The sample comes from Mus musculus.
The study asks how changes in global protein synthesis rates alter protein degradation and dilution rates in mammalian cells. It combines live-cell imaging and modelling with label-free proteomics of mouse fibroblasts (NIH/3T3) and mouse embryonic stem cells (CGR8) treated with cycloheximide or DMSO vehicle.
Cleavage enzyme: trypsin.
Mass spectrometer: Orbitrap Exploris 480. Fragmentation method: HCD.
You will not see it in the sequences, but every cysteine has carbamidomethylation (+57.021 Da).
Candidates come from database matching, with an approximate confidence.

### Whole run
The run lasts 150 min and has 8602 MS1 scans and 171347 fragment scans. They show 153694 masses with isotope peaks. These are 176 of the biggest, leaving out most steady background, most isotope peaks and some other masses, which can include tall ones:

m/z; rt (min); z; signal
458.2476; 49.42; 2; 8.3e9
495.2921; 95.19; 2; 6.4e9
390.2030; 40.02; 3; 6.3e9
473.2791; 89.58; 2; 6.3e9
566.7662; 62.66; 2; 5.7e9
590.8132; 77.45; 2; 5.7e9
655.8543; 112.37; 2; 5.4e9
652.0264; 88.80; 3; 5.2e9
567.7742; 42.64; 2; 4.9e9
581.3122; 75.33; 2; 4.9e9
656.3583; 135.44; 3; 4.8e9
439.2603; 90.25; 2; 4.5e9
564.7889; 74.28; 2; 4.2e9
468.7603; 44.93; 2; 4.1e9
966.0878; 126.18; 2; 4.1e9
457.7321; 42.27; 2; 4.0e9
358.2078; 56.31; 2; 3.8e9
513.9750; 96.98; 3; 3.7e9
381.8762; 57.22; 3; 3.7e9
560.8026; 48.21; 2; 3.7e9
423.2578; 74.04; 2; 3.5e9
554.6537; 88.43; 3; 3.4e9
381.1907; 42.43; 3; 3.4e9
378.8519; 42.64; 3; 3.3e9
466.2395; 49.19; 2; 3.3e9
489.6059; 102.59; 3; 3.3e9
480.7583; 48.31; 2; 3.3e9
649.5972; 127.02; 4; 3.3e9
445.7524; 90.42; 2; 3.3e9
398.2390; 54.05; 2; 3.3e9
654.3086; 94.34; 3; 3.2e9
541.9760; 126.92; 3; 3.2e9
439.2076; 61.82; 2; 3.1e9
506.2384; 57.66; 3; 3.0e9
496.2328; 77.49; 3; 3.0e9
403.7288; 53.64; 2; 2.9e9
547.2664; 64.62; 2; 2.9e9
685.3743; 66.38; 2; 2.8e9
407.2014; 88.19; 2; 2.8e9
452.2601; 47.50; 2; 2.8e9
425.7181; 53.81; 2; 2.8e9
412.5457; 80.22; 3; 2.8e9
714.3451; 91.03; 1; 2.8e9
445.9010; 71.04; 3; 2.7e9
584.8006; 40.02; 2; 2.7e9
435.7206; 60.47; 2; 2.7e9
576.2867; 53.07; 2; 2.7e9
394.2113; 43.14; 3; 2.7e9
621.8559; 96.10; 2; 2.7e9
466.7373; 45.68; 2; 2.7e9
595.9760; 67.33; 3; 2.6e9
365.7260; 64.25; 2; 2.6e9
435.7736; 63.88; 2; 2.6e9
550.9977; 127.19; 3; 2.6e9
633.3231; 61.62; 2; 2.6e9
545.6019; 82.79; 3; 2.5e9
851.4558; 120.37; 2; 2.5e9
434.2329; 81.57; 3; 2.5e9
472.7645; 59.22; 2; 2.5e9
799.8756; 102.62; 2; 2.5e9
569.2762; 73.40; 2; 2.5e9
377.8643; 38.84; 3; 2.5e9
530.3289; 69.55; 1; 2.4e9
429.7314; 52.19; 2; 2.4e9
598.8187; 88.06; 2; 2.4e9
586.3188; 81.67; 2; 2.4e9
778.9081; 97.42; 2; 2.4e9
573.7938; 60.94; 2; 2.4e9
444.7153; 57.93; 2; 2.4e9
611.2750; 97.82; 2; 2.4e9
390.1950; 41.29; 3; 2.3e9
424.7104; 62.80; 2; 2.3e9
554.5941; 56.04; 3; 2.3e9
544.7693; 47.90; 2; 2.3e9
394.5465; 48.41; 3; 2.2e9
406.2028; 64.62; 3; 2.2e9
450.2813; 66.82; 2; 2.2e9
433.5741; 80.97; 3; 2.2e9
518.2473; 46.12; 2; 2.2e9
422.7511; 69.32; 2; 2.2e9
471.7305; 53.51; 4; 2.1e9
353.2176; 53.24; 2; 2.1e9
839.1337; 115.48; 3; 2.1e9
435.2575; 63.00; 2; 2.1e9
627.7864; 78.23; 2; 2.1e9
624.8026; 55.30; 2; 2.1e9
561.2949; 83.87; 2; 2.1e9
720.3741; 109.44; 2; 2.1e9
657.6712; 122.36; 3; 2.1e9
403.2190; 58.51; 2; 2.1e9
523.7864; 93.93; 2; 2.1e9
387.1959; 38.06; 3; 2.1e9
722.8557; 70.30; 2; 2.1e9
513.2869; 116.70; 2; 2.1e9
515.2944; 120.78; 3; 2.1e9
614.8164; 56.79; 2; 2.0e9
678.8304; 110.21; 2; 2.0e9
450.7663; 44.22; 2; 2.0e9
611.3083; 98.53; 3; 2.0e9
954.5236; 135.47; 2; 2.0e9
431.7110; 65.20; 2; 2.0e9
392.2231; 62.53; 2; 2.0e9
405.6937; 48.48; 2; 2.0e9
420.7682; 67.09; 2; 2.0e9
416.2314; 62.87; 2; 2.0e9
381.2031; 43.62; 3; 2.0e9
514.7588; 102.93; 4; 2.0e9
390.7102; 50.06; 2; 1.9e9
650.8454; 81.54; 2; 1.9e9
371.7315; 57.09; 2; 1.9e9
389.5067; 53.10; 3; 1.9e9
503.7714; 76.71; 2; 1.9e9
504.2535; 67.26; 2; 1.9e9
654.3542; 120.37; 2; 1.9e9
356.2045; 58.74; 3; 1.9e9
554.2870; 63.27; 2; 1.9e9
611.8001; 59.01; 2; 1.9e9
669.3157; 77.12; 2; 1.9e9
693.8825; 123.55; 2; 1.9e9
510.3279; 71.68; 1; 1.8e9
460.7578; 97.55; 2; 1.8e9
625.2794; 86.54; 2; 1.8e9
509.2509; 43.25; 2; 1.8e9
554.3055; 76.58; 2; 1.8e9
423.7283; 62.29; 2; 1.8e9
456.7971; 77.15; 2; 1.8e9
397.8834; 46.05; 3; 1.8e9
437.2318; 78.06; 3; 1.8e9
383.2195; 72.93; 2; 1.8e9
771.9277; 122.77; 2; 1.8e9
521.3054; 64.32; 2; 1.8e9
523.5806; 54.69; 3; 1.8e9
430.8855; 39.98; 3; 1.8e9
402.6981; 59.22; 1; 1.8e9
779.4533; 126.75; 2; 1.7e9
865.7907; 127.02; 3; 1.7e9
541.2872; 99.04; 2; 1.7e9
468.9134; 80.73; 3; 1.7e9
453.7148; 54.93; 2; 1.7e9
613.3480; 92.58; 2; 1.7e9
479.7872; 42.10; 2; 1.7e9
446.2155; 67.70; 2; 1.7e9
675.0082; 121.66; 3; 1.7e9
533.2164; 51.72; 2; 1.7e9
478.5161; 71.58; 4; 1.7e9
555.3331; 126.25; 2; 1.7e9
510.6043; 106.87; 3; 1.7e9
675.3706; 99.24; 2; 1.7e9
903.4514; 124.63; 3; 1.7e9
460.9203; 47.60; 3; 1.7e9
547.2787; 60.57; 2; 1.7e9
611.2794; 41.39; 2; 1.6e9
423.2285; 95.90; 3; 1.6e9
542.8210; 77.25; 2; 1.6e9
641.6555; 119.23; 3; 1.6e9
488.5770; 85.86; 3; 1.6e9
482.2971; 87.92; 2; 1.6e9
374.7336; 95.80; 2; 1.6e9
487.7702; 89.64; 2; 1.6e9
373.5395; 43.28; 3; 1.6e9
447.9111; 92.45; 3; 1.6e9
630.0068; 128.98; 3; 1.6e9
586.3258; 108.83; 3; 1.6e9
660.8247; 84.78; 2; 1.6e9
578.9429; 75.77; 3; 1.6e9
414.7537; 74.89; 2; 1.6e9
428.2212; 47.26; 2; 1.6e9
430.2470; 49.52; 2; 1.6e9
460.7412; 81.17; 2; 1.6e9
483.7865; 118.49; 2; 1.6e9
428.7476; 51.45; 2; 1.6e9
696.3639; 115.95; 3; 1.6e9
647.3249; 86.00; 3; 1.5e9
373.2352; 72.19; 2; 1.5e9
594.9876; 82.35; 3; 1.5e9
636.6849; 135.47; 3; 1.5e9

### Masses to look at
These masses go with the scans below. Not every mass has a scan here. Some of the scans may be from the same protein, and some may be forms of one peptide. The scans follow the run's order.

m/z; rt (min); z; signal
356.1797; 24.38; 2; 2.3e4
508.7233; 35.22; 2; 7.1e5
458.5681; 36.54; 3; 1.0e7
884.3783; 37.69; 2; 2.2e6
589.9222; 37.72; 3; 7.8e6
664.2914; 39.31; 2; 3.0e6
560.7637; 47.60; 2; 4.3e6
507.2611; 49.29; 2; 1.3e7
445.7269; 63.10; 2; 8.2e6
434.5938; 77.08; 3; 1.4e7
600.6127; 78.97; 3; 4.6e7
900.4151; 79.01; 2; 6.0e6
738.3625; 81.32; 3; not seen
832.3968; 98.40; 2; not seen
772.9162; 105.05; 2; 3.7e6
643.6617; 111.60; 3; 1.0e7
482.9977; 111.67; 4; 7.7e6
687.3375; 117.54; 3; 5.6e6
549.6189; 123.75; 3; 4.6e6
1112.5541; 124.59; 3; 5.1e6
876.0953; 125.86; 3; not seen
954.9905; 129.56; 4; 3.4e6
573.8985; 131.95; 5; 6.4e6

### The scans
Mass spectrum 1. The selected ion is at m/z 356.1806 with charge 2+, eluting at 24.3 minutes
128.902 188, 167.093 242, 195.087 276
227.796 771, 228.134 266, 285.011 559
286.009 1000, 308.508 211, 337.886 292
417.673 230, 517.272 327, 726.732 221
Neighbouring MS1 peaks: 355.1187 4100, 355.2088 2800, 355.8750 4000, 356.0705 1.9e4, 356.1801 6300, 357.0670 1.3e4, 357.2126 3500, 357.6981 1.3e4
Annotated peaks:
517.27  y5
195.09  b2
167.09  a2
Possible sequences:
  GHPTGSR 60%
  other 40%
From: Zinc finger CCCH domain-containing protein 4 (Zc3h4, Q6ZPZ3), if the peptide is right

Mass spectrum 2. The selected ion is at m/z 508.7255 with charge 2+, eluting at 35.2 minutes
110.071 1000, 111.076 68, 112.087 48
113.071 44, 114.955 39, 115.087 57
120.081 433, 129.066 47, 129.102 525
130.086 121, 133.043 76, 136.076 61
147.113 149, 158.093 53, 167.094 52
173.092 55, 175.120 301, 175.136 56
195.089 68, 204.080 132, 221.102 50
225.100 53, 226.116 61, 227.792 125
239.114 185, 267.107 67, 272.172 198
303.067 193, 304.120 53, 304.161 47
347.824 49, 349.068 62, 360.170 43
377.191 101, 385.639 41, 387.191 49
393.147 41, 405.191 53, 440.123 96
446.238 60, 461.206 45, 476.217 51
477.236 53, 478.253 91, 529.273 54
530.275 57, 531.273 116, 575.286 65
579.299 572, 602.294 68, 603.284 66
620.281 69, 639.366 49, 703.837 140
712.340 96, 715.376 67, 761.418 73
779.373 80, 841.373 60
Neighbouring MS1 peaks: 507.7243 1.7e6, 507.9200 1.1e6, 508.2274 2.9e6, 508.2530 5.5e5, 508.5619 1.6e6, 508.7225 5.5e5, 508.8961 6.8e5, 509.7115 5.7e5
Annotated peaks: no ion series assigned
Possible sequences: no peptide assigned

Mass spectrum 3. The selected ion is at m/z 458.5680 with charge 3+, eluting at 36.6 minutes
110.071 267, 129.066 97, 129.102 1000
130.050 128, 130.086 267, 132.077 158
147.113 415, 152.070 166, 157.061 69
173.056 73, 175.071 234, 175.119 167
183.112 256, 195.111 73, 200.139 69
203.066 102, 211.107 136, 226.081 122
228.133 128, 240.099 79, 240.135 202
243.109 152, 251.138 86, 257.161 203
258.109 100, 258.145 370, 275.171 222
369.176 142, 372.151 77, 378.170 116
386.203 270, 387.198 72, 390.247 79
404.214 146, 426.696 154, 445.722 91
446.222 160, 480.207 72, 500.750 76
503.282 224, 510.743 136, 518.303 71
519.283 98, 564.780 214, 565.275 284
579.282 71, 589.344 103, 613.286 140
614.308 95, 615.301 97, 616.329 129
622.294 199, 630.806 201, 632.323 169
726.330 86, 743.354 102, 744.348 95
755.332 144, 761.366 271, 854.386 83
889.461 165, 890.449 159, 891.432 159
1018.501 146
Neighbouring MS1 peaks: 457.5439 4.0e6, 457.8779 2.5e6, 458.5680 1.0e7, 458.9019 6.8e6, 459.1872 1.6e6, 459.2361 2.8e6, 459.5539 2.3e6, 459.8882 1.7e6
Annotated peaks:
147.11  y1
275.17  y2
404.21  y3
503.28  y4
632.32  y5
761.37  y6
889.46  y7
1018.50  y8
630.81  y10^2
228.13  b2
129.10  y1-H2O
130.09  y1-NH3
257.16  y2-H2O
258.15  y2-NH3
386.20  y3-H2O
615.30  y5-NH3
743.35  y6-H2O
500.75  y8-H2O^2
564.78  y9-H2O^2
565.28  y9-NH3^2
622.29  y10-NH3^2
211.11  b2-NH3
854.39  b7-NH3
200.14  a2
240.10  internal-QE-H2O
243.11  internal-NQ
258.11  internal-QE
372.15  internal-NQE
Possible sequences:
  LNQEKEEVEQK 99%
From: Kinesin-like protein KIF15 (Kif15, Q6P9L6)

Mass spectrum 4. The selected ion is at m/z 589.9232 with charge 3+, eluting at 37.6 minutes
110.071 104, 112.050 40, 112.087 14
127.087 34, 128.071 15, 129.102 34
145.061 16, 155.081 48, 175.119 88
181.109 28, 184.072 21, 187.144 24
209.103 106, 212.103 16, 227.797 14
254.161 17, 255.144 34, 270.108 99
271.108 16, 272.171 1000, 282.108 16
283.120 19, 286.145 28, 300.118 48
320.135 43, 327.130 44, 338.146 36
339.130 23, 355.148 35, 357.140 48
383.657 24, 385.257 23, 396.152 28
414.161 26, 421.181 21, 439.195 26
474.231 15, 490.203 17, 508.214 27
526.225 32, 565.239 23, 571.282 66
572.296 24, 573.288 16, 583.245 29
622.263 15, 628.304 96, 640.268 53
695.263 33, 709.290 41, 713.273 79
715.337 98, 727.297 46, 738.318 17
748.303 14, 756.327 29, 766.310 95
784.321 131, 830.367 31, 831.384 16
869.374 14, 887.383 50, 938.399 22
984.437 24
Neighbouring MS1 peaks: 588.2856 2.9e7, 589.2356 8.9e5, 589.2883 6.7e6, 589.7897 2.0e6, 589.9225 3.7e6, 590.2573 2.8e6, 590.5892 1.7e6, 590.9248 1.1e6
Annotated peaks:
175.12  y1
272.17  y2
474.23  y4
571.28  y5
286.15  y5^2
628.30  y6
715.34  y7
830.37  y8
887.38  y9
984.44  y10
209.10  b2
338.15  b3
439.20  b4
526.23  b5
583.25  b6
640.27  b7
727.30  b8
784.32  b9
938.40  b11
254.16  y2-H2O
255.14  y2-NH3
869.37  y9-H2O
320.14  b3-H2O
421.18  b4-H2O
508.21  b5-H2O
565.24  b6-H2O
283.12  b6-H2O^2
622.26  b7-H2O
709.29  b8-H2O
355.15  b8-H2O^2
766.31  b9-H2O
383.66  b9-H2O^2
181.11  a2
756.33  a9
127.09  internal-GP-CO
145.06  internal-SG
155.08  internal-GP
212.10  internal-GPG
270.11  internal-PGD
282.11  internal-PSD-H2O
300.12  internal-PSD
327.13  internal-GPGD
357.14  internal-PGDS
414.16  internal-PGDSG
110.07  immonium H
112.09  immonium R-NH3
Possible sequences:
  HAETSGGSGPGDSGPSDPR 99%
From: Zinc finger CCCH domain-containing protein 4 (Zc3h4, Q6ZPZ3)

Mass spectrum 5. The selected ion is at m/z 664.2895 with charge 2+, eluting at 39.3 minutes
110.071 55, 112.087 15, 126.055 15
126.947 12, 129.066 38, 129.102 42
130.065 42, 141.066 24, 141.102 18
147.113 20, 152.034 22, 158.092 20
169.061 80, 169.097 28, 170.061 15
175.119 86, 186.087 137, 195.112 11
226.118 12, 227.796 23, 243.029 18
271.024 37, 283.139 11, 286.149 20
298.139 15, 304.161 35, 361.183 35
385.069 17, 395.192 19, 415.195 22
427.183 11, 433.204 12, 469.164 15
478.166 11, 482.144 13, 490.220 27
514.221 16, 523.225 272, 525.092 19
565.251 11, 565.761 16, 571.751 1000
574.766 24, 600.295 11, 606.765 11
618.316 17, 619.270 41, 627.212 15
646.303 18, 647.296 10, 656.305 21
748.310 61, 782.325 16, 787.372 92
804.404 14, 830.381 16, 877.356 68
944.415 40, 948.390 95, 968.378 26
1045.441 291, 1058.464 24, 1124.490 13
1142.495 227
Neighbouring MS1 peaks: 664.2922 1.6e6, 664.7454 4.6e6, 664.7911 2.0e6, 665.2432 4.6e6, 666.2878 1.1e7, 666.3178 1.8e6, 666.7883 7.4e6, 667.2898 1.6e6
Annotated peaks:
175.12  y1
304.16  y2
361.18  y3
490.22  y4
619.27  y5
748.31  y6
877.36  y7
948.39  y8
1045.44  y9
523.23  y9^2
1142.50  y10
571.75  y10^2
186.09  b2
283.14  b3
286.15  y2-H2O
514.22  y9-H2O^2
1124.49  y10-H2O
169.06  b2-NH3
158.09  a2
141.10  internal-PA-CO
169.10  internal-PA
195.11  internal-PP
226.12  internal-QP
298.14  internal-PAE
395.19  internal-PPAE
427.18  internal-PAEE
112.09  immonium R-NH3
Possible sequences:
  GQPPAEEEEGER 99%
From: Zinc finger CCCH domain-containing protein 4 (Zc3h4, Q6ZPZ3)

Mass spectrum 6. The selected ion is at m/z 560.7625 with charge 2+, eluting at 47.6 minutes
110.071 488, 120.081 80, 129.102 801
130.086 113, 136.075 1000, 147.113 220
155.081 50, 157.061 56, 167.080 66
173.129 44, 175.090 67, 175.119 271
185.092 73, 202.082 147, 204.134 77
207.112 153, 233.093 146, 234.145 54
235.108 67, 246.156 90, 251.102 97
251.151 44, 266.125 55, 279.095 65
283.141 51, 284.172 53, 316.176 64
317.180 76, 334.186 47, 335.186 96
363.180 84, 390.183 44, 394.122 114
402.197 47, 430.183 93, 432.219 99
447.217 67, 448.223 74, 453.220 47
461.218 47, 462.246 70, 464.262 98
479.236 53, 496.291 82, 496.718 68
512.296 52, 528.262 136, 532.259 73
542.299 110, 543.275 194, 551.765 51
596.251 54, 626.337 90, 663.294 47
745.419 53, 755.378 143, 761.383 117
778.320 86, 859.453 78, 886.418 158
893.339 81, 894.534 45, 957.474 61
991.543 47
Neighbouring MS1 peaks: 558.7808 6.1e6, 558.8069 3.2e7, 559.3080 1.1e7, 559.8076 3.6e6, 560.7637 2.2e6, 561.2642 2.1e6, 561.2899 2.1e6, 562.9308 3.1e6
Annotated peaks:
175.12  y1
512.30  y4
626.34  y5
755.38  y6
886.42  y7
957.47  y8
479.24  y8^2
235.11  b2
207.11  a2
551.77  p-H2O^2
110.07  immonium H
136.08  immonium Y
Possible sequences:
  YAMENHSLR 99%
From: Kinesin-like protein KIF15 (Kif15, Q6P9L6)

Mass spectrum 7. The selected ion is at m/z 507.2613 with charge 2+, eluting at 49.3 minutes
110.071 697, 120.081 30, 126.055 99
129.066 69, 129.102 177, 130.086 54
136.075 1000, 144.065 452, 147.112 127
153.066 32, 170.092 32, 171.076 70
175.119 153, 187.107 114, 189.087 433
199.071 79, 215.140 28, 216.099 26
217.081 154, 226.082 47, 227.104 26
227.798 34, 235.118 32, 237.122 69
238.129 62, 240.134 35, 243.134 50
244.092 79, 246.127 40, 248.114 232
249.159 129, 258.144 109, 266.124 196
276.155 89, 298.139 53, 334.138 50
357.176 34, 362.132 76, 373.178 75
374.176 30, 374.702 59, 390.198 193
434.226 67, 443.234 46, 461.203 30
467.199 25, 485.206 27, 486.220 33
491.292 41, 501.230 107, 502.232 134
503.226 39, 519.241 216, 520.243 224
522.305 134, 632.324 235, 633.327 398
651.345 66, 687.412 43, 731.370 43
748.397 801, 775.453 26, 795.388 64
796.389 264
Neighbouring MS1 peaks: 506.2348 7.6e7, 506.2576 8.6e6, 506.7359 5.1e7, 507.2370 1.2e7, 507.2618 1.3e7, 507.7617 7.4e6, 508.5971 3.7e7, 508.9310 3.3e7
Annotated peaks:
175.12  y1
522.31  y4
651.35  y5
748.40  y6
374.70  y6^2
443.23  y7^2
129.07  b2
266.12  b3
731.37  y6-NH3
434.23  y7-H2O^2
248.11  b3-H2O
238.13  a3
227.10  internal-PE
235.12  internal-HP
298.14  internal-PEA
461.20  internal-PEAY
110.07  immonium H
136.08  immonium Y
Possible sequences:
  GAHPEAYLR 99%
From: N-acetylglucosamine-6-phosphate deacetylase (Amdhd2, Q8JZV7)
Probably co-isolated: DTYLENEK (2+, m/z 506.23): y1 147.11, b2 217.08, y2 276.16, y3 390.20, y4 519.24, y5 632.32, y6 795.39

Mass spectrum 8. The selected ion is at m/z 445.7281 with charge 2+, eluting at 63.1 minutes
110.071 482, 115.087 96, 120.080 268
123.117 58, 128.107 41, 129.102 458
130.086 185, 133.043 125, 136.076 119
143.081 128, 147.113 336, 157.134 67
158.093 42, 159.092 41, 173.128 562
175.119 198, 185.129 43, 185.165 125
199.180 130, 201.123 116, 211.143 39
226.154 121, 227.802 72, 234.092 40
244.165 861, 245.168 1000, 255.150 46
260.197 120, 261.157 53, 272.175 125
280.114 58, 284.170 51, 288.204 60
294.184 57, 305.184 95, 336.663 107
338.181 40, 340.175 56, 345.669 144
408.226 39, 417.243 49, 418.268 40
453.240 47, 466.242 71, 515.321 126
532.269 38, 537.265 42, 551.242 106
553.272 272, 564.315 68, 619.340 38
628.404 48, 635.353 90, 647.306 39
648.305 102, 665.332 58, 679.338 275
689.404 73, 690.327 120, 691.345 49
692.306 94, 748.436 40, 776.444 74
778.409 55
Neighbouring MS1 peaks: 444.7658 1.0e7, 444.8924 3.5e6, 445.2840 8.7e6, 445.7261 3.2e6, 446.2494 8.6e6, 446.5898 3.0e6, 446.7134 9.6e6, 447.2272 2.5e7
Annotated peaks:
175.12  y1
338.18  b3
553.27  b5
158.09  y1-NH3
110.07  immonium H
136.08  immonium Y
Possible sequences:
  HSITNYR 25%
  other 75%
From: Solute carrier family 25 (mitochondrial carrier, peroxisomal membrane protein), member 17 (Slc25a17, A0A2R8VI81), if the peptide is right
Probably co-isolated: CTLPLTGK (2+, m/z 445.24): y1 147.11, y3 305.18, y4 418.27, y5 515.32, y6 628.40

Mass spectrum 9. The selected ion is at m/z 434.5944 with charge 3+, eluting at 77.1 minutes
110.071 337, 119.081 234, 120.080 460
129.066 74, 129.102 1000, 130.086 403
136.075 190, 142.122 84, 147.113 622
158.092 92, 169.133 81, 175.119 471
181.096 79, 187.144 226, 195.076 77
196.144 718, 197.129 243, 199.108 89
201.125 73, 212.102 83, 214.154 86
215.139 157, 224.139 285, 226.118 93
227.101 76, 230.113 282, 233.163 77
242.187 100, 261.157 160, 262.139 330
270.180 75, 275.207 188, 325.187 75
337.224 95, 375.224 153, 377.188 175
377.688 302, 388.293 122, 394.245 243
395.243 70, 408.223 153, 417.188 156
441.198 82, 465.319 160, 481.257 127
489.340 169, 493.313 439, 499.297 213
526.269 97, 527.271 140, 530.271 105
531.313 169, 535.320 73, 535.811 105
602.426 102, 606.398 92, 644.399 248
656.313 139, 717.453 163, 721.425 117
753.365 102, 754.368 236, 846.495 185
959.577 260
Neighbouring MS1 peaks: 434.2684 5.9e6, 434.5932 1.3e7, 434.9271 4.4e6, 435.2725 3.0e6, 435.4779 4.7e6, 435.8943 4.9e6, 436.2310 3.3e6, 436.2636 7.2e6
Annotated peaks:
147.11  y1
275.21  y2
388.29  y3
489.34  y4
602.43  y5
717.45  y6
846.50  y7
959.58  y8
215.14  b2
129.10  y1-H2O
130.09  y1-NH3
535.32  y9-H2O^2
535.81  y9-NH3^2
197.13  b2-H2O
325.19  b3-H2O
187.14  a2
Possible sequences:
  ITQLEDLTLKK 99%
From: Kinesin-like protein KIF15 (Kif15, Q6P9L6)

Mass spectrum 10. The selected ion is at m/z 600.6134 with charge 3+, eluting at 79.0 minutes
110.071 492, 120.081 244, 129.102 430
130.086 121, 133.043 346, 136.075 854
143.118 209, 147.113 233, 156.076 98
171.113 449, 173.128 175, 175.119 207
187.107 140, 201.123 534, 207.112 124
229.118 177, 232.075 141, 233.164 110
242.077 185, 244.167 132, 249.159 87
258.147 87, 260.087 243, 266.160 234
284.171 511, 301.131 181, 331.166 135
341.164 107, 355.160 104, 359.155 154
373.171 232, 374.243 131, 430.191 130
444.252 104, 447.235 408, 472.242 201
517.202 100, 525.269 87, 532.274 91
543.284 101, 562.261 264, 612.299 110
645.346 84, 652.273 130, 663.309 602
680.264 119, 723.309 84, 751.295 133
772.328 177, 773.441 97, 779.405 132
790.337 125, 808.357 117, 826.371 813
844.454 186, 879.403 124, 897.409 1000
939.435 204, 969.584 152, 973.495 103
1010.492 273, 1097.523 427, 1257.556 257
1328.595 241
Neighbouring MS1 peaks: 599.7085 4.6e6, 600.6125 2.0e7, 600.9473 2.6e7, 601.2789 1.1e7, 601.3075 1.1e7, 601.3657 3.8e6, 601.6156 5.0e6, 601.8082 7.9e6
Annotated peaks:
147.11  y1
284.17  y2
447.24  y3
562.26  y4
663.31  y5
826.37  y6
897.41  y7
1010.49  y8
1097.52  y9
1257.56  y10
1328.60  y11
171.11  b2
258.15  b3
373.17  b4
472.24  b5
790.34  b8
129.10  y1-H2O
130.09  y1-NH3
266.16  y2-H2O
808.36  y6-H2O
879.40  y7-H2O
355.16  b4-H2O
525.27  b6-H2O
772.33  b8-H2O
143.12  a2
173.13  internal-SL-CO
201.12  internal-SL
232.08  internal-AC
242.08  internal-GSD-H2O
260.09  internal-GSD
301.13  internal-YH
359.16  internal-GSDV
517.20  internal-TDYH
110.07  immonium H
133.04  immonium C(cam)
136.08  immonium Y
Possible sequences:
  LGSDVACSLAYTDYHK 99%
From: 2-hydroxyacyl-CoA lyase 2 (Ilvbl, Q8BU33)

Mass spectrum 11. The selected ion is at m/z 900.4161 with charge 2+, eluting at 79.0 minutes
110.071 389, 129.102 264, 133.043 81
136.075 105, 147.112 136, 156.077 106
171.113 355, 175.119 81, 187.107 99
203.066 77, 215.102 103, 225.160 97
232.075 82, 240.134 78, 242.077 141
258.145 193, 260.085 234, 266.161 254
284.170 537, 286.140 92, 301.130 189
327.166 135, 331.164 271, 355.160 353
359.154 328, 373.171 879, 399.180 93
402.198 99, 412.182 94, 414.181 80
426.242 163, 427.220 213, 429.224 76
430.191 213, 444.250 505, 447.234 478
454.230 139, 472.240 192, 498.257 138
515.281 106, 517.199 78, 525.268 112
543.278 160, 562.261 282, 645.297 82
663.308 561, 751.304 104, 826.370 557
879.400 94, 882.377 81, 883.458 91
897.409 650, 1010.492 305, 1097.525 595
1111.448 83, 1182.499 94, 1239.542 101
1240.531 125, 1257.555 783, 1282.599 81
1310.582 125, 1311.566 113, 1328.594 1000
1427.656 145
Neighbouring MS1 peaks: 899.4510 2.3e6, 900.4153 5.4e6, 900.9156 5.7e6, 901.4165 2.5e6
Same neutral mass as scan 10, in a different charge state and at about the same time. Shared peaks include that scan's y4, y5, y6, y7, y8, y9, y10 and y11.
Annotated peaks:
147.11  y1
284.17  y2
447.23  y3
562.26  y4
663.31  y5
826.37  y6
897.41  y7
1010.49  y8
1097.53  y9
1257.56  y10
1328.59  y11
1427.66  y12
171.11  b2
258.15  b3
373.17  b4
472.24  b5
543.28  b6
129.10  y1-H2O
266.16  y2-H2O
429.22  y3-H2O
645.30  y5-H2O
879.40  y7-H2O
1239.54  y10-H2O
1240.53  y10-NH3
1310.58  y11-H2O
1311.57  y11-NH3
240.13  b3-H2O
355.16  b4-H2O
454.23  b5-H2O
525.27  b6-H2O
515.28  a6
187.11  internal-DV-CO
203.07  internal-SD
215.10  internal-DV
232.08  internal-AC
242.08  internal-GSD-H2O
260.09  internal-GSD
286.14  internal-DVA
301.13  internal-YH
359.15  internal-GSDV
110.07  immonium H
133.04  immonium C(cam)
136.08  immonium Y
Possible sequences:
  LGSDVACSLAYTDYHK 99%
From: 2-hydroxyacyl-CoA lyase 2 (Ilvbl, Q8BU33)

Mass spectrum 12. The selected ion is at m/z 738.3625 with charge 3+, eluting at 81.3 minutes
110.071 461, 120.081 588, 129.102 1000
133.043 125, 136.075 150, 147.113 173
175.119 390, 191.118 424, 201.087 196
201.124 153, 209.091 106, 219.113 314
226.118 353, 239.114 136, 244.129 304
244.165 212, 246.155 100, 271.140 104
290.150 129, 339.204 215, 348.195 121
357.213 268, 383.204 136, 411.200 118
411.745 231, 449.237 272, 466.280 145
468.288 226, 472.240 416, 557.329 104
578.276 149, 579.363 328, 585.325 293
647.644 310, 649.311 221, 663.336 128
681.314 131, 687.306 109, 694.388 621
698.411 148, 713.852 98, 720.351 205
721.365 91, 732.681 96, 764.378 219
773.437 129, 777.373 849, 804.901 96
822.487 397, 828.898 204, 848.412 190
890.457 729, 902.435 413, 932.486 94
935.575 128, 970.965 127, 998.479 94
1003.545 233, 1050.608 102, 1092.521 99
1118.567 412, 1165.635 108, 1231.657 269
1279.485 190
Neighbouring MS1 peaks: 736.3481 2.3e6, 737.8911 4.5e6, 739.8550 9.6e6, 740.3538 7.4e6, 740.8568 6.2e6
Annotated peaks:
147.11  y1
244.17  y2
804.90  y15^2
848.41  y16^2
219.11  b2
290.15  b3
129.10  y1-H2O
191.12  a2
732.68  p-NH3^3
120.08  immonium F
Possible sequences:
  AFAEVSSTETNDKGLQGFSPK 90%
From: Kinesin-like protein KIF15 (Kif15, Q6P9L6)
Probably co-isolated: DKLDILGAAETGSGK (2+, m/z 737.89): b2 244.13, b3 357.21, y5 449.24, b4 472.24, y6 578.28, b5 585.33, y7 649.31, b6 698.41, y8 720.35, y9 777.37, y10 890.46, y11 1003.55, y12 1118.57, y13 1231.66

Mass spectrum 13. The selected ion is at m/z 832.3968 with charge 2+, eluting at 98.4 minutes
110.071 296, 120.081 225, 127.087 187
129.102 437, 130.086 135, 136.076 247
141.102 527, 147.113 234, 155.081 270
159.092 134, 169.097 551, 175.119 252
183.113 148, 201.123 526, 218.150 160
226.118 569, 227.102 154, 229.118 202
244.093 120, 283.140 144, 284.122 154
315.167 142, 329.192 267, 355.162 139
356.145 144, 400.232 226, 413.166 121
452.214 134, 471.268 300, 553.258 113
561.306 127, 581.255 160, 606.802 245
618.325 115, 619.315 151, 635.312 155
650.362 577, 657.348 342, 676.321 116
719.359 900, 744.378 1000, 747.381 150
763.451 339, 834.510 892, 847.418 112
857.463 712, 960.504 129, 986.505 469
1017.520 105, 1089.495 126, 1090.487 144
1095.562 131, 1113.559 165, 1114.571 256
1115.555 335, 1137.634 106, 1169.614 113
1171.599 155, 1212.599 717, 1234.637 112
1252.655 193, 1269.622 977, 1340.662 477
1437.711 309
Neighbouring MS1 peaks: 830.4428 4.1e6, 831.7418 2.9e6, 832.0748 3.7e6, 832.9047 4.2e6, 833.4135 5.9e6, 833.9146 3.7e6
Annotated peaks: no ion series assigned
Possible sequences: no peptide assigned

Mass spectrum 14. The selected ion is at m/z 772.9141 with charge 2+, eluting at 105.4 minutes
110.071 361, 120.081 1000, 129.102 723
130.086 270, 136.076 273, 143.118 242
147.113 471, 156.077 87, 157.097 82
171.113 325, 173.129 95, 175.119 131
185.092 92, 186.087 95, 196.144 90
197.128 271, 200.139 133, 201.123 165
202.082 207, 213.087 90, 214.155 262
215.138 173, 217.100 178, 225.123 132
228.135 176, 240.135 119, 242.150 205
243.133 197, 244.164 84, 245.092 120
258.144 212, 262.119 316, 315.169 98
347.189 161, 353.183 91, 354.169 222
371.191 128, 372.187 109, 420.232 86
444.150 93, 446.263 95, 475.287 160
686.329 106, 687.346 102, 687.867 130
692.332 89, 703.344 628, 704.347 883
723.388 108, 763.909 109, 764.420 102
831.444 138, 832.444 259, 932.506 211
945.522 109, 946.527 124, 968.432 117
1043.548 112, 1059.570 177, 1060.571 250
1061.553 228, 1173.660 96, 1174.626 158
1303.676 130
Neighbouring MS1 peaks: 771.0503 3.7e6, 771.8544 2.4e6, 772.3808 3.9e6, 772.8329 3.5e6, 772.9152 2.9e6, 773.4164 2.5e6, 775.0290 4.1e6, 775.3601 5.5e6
Annotated peaks:
147.11  y1
475.29  y4
932.51  y8
1061.55  y9
1174.63  y10
1303.68  y11
242.15  b2
371.19  b3
129.10  y1-H2O
130.09  y1-NH3
258.14  y2-NH3
225.12  b2-NH3
353.18  b3-H2O
354.17  b3-NH3
214.16  a2
763.91  p-H2O^2
Possible sequences:
  QLELESELQSLQK 99%
From: Kinesin-like protein KIF15 (Kif15, Q6P9L6)

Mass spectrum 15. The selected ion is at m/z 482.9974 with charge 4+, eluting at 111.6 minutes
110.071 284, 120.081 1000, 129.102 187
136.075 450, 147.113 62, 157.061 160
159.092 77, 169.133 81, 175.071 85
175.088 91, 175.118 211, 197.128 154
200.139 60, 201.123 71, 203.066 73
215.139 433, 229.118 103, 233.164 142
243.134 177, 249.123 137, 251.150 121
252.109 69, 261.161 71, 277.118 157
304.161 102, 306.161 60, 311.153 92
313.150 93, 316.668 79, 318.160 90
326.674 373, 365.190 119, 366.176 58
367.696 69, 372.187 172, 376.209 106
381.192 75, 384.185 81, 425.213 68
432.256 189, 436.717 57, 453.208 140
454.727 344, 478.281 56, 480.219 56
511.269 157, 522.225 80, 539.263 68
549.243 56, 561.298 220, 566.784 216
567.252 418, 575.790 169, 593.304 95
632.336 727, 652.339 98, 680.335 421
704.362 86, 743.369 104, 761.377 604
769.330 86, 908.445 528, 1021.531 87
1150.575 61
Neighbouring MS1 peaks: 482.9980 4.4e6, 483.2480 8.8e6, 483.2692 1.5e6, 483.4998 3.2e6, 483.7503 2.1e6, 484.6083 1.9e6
Annotated peaks:
175.12  y1
304.16  y2
432.26  y3
561.30  y4
632.34  y5
316.67  y5^2
761.38  y6
381.19  y6^2
1150.58  y9
575.79  y9^2
203.07  b2
453.21  b4
567.25  b5
680.34  b6
908.45  b8
454.73  b8^2
1021.53  b9
511.27  b9^2
743.37  y6-H2O
372.19  y6-H2O^2
566.78  y9-H2O^2
549.24  b5-H2O
175.07  a2
425.21  a4
652.34  a6
201.12  internal-DL-CO
215.14  internal-EL-CO
229.12  internal-DL
233.16  internal-LF-CO
243.13  internal-EL
249.12  internal-FE-CO
251.15  internal-LH
252.11  internal-HN
261.16  internal-LF
277.12  internal-FE
365.19  internal-LHN
366.18  internal-DLH
480.22  internal-DLHN
110.07  immonium H
120.08  immonium F
Possible sequences:
  SDLHNLVELFEAEKER 99%
From: Kinesin-like protein KIF15 (Kif15, Q6P9L6)

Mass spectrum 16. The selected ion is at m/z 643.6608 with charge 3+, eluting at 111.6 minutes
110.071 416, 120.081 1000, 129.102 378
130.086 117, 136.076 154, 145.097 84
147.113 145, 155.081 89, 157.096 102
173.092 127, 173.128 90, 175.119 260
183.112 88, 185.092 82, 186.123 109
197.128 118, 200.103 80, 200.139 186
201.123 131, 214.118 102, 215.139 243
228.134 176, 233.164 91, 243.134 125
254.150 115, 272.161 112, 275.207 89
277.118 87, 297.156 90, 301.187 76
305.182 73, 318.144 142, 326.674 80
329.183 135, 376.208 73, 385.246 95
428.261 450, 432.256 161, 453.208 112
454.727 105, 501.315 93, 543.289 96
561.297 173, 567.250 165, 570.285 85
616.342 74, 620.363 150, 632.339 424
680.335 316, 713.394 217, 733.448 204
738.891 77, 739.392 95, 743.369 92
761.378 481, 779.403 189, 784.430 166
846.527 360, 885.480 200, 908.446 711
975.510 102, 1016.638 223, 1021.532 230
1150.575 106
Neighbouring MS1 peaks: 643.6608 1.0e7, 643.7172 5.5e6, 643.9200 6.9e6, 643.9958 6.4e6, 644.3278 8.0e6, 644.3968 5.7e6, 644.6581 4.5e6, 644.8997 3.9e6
The same neutral mass as scan 15, at another charge and at about the same time. Recurring here: that scan's b8^2, b9, y1, y3, y4, y5, y6 and y9.
Annotated peaks:
175.12  y1
432.26  y3
561.30  y4
632.34  y5
761.38  y6
1150.58  y9
738.89  y12^2
453.21  b4
567.25  b5
680.34  b6
779.40  b7
908.45  b8
454.73  b8^2
1021.53  b9
543.29  y4-H2O
743.37  y6-H2O
200.14  internal-NL-CO
215.14  internal-EL-CO
228.13  internal-NL
243.13  internal-EL
277.12  internal-FE
110.07  immonium H
120.08  immonium F
739.39  y12^2 13C
Possible sequences:
  SDLHNLVELFEAEKER 98%
From: Kinesin-like protein KIF15 (Kif15, Q6P9L6)
Probably co-isolated: ATVGILITTIASK (2+, m/z 644.40): y1 147.11, b2 173.09, b3 272.16, y3 305.18, b4 329.18, y6 620.36, y7 733.45, y8 846.53, y10 1016.64

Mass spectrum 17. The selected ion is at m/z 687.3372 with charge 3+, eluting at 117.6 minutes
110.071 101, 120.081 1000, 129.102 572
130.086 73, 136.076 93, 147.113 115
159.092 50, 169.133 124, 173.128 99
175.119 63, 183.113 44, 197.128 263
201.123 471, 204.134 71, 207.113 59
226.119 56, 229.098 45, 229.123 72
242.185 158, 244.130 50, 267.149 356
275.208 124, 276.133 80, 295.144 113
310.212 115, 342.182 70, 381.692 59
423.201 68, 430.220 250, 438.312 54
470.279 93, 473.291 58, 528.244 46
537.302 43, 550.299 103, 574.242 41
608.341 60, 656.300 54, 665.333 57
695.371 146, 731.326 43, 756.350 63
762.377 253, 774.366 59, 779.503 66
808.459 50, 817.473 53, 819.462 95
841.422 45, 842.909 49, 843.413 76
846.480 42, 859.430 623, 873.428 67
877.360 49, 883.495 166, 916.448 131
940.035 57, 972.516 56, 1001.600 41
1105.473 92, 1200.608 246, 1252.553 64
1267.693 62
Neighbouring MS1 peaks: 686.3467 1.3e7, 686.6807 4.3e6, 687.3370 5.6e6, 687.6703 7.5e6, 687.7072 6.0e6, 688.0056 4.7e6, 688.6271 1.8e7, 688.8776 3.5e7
Annotated peaks:
147.11  y1
275.21  y2
537.30  y4
608.34  y5
695.37  y6
808.46  y7
842.91  y14^2
916.45  y15^2
1105.47  b9
1252.55  b10
129.10  y1-H2O
130.09  y1-NH3
201.12  a2
120.08  immonium F
843.41  y14^2 13C
Possible sequences:
  DLFEERGEEFLSAFDKK 99%
From: Proline-rich coiled-coil 2B (Prrc2b, F8WHT3)
Probably co-isolated: FFQPVLKPMLPPDAFQGK (3+, m/z 687.37): y2 204.13, b2 295.14, b3 423.20, y5 550.30, y7 762.38, y8 859.43, y9 972.52, y11 1200.61

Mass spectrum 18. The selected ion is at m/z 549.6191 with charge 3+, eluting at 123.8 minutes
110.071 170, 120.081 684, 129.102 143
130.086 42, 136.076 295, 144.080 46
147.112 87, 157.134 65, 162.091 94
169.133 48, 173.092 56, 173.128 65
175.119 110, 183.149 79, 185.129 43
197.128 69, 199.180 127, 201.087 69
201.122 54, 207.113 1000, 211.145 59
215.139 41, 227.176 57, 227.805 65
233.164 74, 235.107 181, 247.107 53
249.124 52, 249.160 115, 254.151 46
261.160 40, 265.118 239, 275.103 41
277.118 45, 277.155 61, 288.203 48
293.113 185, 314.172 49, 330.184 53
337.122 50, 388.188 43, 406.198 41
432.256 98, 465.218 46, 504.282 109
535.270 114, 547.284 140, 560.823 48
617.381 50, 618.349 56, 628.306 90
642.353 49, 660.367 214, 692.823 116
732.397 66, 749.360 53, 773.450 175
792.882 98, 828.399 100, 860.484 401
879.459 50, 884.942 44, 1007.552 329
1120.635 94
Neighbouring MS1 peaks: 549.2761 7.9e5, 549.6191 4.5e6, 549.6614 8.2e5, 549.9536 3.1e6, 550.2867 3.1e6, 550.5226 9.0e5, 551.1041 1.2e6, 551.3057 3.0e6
Annotated peaks:
147.11  y1
432.26  y3
547.28  y4
660.37  y5
773.45  y6
860.48  y7
1007.55  y8
504.28  y8^2
1120.64  y9
560.82  y9^2
642.35  y10^2
235.11  b2
129.10  y1-H2O
130.09  y1-NH3
207.11  a2
173.13  internal-SL-CO
199.18  internal-LI-CO
201.12  internal-SL
227.18  internal-LI
233.16  internal-LF-CO
249.12  internal-FE-CO
249.16  internal-YL-CO
261.16  internal-LF
265.12  internal-EY-CO
275.10  internal-EY-H2O
277.12  internal-FE
277.16  internal-YL
293.11  internal-EY
388.19  internal-EYL-H2O
406.20  internal-EYL
120.08  immonium F
136.08  immonium Y
Possible sequences:
  SFEYLFSLIDREK 99%
From: Kinesin-like protein KIF15 (Kif15, Q6P9L6)

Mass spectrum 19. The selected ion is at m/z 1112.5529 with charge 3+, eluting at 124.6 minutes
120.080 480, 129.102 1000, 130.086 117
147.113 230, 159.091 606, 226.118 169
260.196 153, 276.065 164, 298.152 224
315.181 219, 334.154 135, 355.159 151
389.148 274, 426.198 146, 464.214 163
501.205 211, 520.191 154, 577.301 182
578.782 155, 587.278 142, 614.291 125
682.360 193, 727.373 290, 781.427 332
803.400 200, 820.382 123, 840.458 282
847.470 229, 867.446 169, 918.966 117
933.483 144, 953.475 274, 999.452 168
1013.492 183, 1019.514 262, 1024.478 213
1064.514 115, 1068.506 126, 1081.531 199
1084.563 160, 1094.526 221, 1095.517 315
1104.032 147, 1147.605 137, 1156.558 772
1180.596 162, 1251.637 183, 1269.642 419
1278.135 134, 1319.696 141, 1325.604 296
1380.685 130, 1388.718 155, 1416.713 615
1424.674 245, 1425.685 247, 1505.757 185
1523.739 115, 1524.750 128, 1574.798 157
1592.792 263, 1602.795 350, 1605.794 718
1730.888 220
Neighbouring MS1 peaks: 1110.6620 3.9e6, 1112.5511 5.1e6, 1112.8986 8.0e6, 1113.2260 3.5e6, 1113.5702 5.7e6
Annotated peaks:
147.11  y1
260.20  y2
682.36  y6
781.43  y7
953.48  y9
1081.53  y10
1180.60  y11
1251.64  y12
1380.69  y13
1605.79  y15
803.40  y15^2
867.45  y16^2
501.21  b4
614.29  b5
727.37  b6
840.46  b7
1156.56  b10
578.78  b10^2
1269.64  b11
1416.71  b12
1602.80  b13
1730.89  b14
1278.14  b22^2
129.10  y1-H2O
130.09  y1-NH3
1064.51  y10-NH3
1524.75  y27-NH3^2
1388.72  a12
1574.80  a13
226.12  internal-PQ
315.18  internal-WK
334.15  internal-FW
355.16  internal-PQE
426.20  internal-PQEA
120.08  immonium F
159.09  immonium W
Possible sequences:
  NRDDLLLNSDIFWKPQEAVQGDVGSFMIK 90%
From: 2-hydroxyacyl-CoA lyase 2 (Ilvbl, Q8BU33)

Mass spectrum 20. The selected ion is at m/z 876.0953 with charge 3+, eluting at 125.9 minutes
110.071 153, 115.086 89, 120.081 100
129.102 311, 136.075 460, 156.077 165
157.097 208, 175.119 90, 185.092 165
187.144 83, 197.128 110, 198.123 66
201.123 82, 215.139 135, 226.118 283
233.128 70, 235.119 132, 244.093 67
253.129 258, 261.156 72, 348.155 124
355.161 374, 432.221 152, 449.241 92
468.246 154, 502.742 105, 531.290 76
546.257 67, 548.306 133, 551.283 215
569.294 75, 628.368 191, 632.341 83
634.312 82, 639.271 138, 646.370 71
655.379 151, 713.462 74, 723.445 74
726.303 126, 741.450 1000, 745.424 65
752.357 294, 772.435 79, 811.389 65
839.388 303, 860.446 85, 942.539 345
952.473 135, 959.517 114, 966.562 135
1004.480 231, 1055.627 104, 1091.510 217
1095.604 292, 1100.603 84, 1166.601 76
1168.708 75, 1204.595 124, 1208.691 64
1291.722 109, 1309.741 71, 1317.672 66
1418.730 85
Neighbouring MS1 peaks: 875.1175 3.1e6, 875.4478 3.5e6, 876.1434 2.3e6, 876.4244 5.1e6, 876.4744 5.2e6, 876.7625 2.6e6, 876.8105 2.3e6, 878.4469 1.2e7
Annotated peaks:
175.12  y1
772.44  y6
942.54  y8
1055.63  y9
1168.71  y10
215.14  b2
197.13  b2-H2O
187.14  a2
110.07  immonium H
Possible sequences:
  TLHEWCDGCEAVLLGIEQQVLR 90%
From: COP9 signalosome complex subunit 7b (Cops7b, Q8BV13)

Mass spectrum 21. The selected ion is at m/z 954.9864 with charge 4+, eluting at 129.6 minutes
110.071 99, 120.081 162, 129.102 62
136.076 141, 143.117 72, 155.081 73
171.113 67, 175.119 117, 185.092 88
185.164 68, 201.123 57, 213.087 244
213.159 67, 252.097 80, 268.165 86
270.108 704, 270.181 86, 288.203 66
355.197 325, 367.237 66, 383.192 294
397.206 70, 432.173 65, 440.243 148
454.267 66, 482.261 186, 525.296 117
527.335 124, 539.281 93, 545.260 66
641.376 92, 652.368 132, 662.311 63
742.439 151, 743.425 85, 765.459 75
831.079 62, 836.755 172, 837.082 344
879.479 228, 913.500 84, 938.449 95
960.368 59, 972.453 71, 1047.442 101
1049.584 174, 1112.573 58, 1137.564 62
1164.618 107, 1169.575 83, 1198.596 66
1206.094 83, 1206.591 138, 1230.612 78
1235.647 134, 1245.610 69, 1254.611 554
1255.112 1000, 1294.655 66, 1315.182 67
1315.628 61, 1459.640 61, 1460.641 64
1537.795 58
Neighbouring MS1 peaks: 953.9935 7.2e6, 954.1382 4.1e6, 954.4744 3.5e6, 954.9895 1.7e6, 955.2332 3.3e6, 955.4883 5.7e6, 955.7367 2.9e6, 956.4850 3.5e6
Annotated peaks:
175.12  y1
288.20  y2
527.34  y5
641.38  y6
879.48  y8
440.24  y8^2
1049.58  y10
525.30  y10^2
1164.62  y11
1235.65  y12
1206.09  y22^2
1254.61  y23^2
836.76  y23^3
1112.57  y31^3
213.09  b2
270.11  b3
383.19  b4
482.26  b5
539.28  b6
652.37  b7
765.46  b8
1169.58  b22^2
1245.61  y23-H2O^2
252.10  b3-H2O
185.09  a2
355.20  a4
454.27  a5
143.12  internal-GI-CO
155.08  internal-PG
171.11  internal-GI
185.16  internal-IV-CO
213.16  internal-IV
268.17  internal-PGI
270.18  internal-GIV
367.24  internal-PGIV
432.17  internal-TSDQ
662.31  internal-PPGHCI
110.07  immonium H
120.08  immonium F
136.08  immonium Y
837.08  y23^3 13C
1206.59  y22^2 13C
1255.11  y23^2 13C
Possible sequences:
  DPGIVGLLTSDQLPPGHCIFYGMIADGIHTNPAALR 99%
From: N-acetylglucosamine-6-phosphate deacetylase (Amdhd2, Q8JZV7)

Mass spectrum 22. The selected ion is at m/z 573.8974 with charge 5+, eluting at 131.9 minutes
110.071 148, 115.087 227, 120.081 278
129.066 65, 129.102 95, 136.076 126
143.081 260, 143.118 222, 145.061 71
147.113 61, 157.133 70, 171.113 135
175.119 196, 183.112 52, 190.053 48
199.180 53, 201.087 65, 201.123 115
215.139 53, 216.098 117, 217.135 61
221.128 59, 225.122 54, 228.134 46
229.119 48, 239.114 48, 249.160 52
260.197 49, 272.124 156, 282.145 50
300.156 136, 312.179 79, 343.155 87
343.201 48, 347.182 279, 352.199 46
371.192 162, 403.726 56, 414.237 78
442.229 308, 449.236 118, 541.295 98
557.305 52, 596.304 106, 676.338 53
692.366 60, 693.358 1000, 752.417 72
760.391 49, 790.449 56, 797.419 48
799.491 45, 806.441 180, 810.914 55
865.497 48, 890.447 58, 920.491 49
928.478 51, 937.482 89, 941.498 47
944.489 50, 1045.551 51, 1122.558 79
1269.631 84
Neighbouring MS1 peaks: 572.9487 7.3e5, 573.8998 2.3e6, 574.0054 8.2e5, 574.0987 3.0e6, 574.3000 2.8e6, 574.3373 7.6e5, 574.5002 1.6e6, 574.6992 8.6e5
Annotated peaks:
175.12  y1
312.18  y2
449.24  y3
225.12  y3^2
596.30  y4
693.36  y5
347.18  y5^2
806.44  y6
403.73  y6^2
937.48  y7
1122.56  y9
1269.63  y10
760.39  y12^2
810.91  y13^2
143.08  b2
272.12  b3
371.19  b4
442.23  b5
541.30  b6
115.09  a2
414.24  a5
129.07  internal-GA
143.12  internal-VA-CO
145.06  internal-SG
171.11  internal-VA
201.09  internal-AE
201.12  internal-EV-CO
215.14  internal-IT
216.10  internal-QS
228.13  internal-VQ
229.12  internal-EV
239.11  internal-TH
282.15  internal-AEV-H2O
300.16  internal-AEV
352.20  internal-ITH
110.07  immonium H
120.08  immonium F
Possible sequences:
  AAEVAVQSGATFITHLFNAMLPFHHR 99%
From: N-acetylglucosamine-6-phosphate deacetylase (Amdhd2, Q8JZV7)

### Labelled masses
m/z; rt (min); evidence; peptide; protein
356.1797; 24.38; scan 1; GHPTGSR (uncertain); Zc3h4, if the peptide is right
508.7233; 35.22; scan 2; unknown; -
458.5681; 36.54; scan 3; LNQEKEEVEQK; Kif15
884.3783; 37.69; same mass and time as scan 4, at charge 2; HAETSGGSGPGDSGPSDPR; Zc3h4
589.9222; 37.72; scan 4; HAETSGGSGPGDSGPSDPR; Zc3h4
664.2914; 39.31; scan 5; GQPPAEEEEGER; Zc3h4
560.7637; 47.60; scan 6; YAMENHSLR; Kif15
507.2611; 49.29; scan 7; GAHPEAYLR; Amdhd2
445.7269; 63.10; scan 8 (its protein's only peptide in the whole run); HSITNYR (only a guess); Slc25a17, if the peptide is right (rests on one peptide)
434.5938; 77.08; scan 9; ITQLEDLTLKK; Kif15
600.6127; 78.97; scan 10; LGSDVACSLAYTDYHK; Ilvbl
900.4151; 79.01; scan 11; LGSDVACSLAYTDYHK; Ilvbl
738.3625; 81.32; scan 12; AFAEVSSTETNDKGLQGFSPK; Kif15
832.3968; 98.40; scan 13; unknown; -
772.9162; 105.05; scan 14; QLELESELQSLQK; Kif15
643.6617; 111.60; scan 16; SDLHNLVELFEAEKER; Kif15
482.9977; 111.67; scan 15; SDLHNLVELFEAEKER; Kif15
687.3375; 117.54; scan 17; DLFEERGEEFLSAFDKK; Prrc2b
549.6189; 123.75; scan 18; SFEYLFSLIDREK; Kif15
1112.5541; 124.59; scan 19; NRDDLLLNSDIFWKPQEAVQGDVGSFMIK; Ilvbl
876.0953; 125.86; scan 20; TLHEWCDGCEAVLLGIEQQVLR; Cops7b
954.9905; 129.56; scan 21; DPGIVGLLTSDQLPPGHCIFYGMIADGIHTNPAALR; Amdhd2
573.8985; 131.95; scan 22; AAEVAVQSGATFITHLFNAMLPFHHR; Amdhd2

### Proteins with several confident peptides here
- Scans 3, 6, 9, 12, 14, 15, 16 and 18: 7 peptides of Kinesin-like protein KIF15 (Kif15, Q6P9L6). These scans cover residues 139-151, 439-449, 513-521, 550-570, 613-625, 897-912 and 1107-1117 of its 1387 residues.
- Scans 4 and 5: 2 peptides of Zinc finger CCCH domain-containing protein 4 (Zc3h4, Q6ZPZ3). These scans cover residues 882-900 and 926-937 of its 1304 residues. Scan 1 may belong here too.
- Scans 7, 21 and 22: 3 peptides of N-acetylglucosamine-6-phosphate deacetylase (Amdhd2, Q8JZV7). These scans cover residues 153-161 and 218-279 of its 409 residues.
- Scans 10, 11 and 19: 2 peptides of 2-hydroxyacyl-CoA lyase 2 (Ilvbl, Q8BU33). These scans cover residues 376-404 and 562-577 of its 632 residues.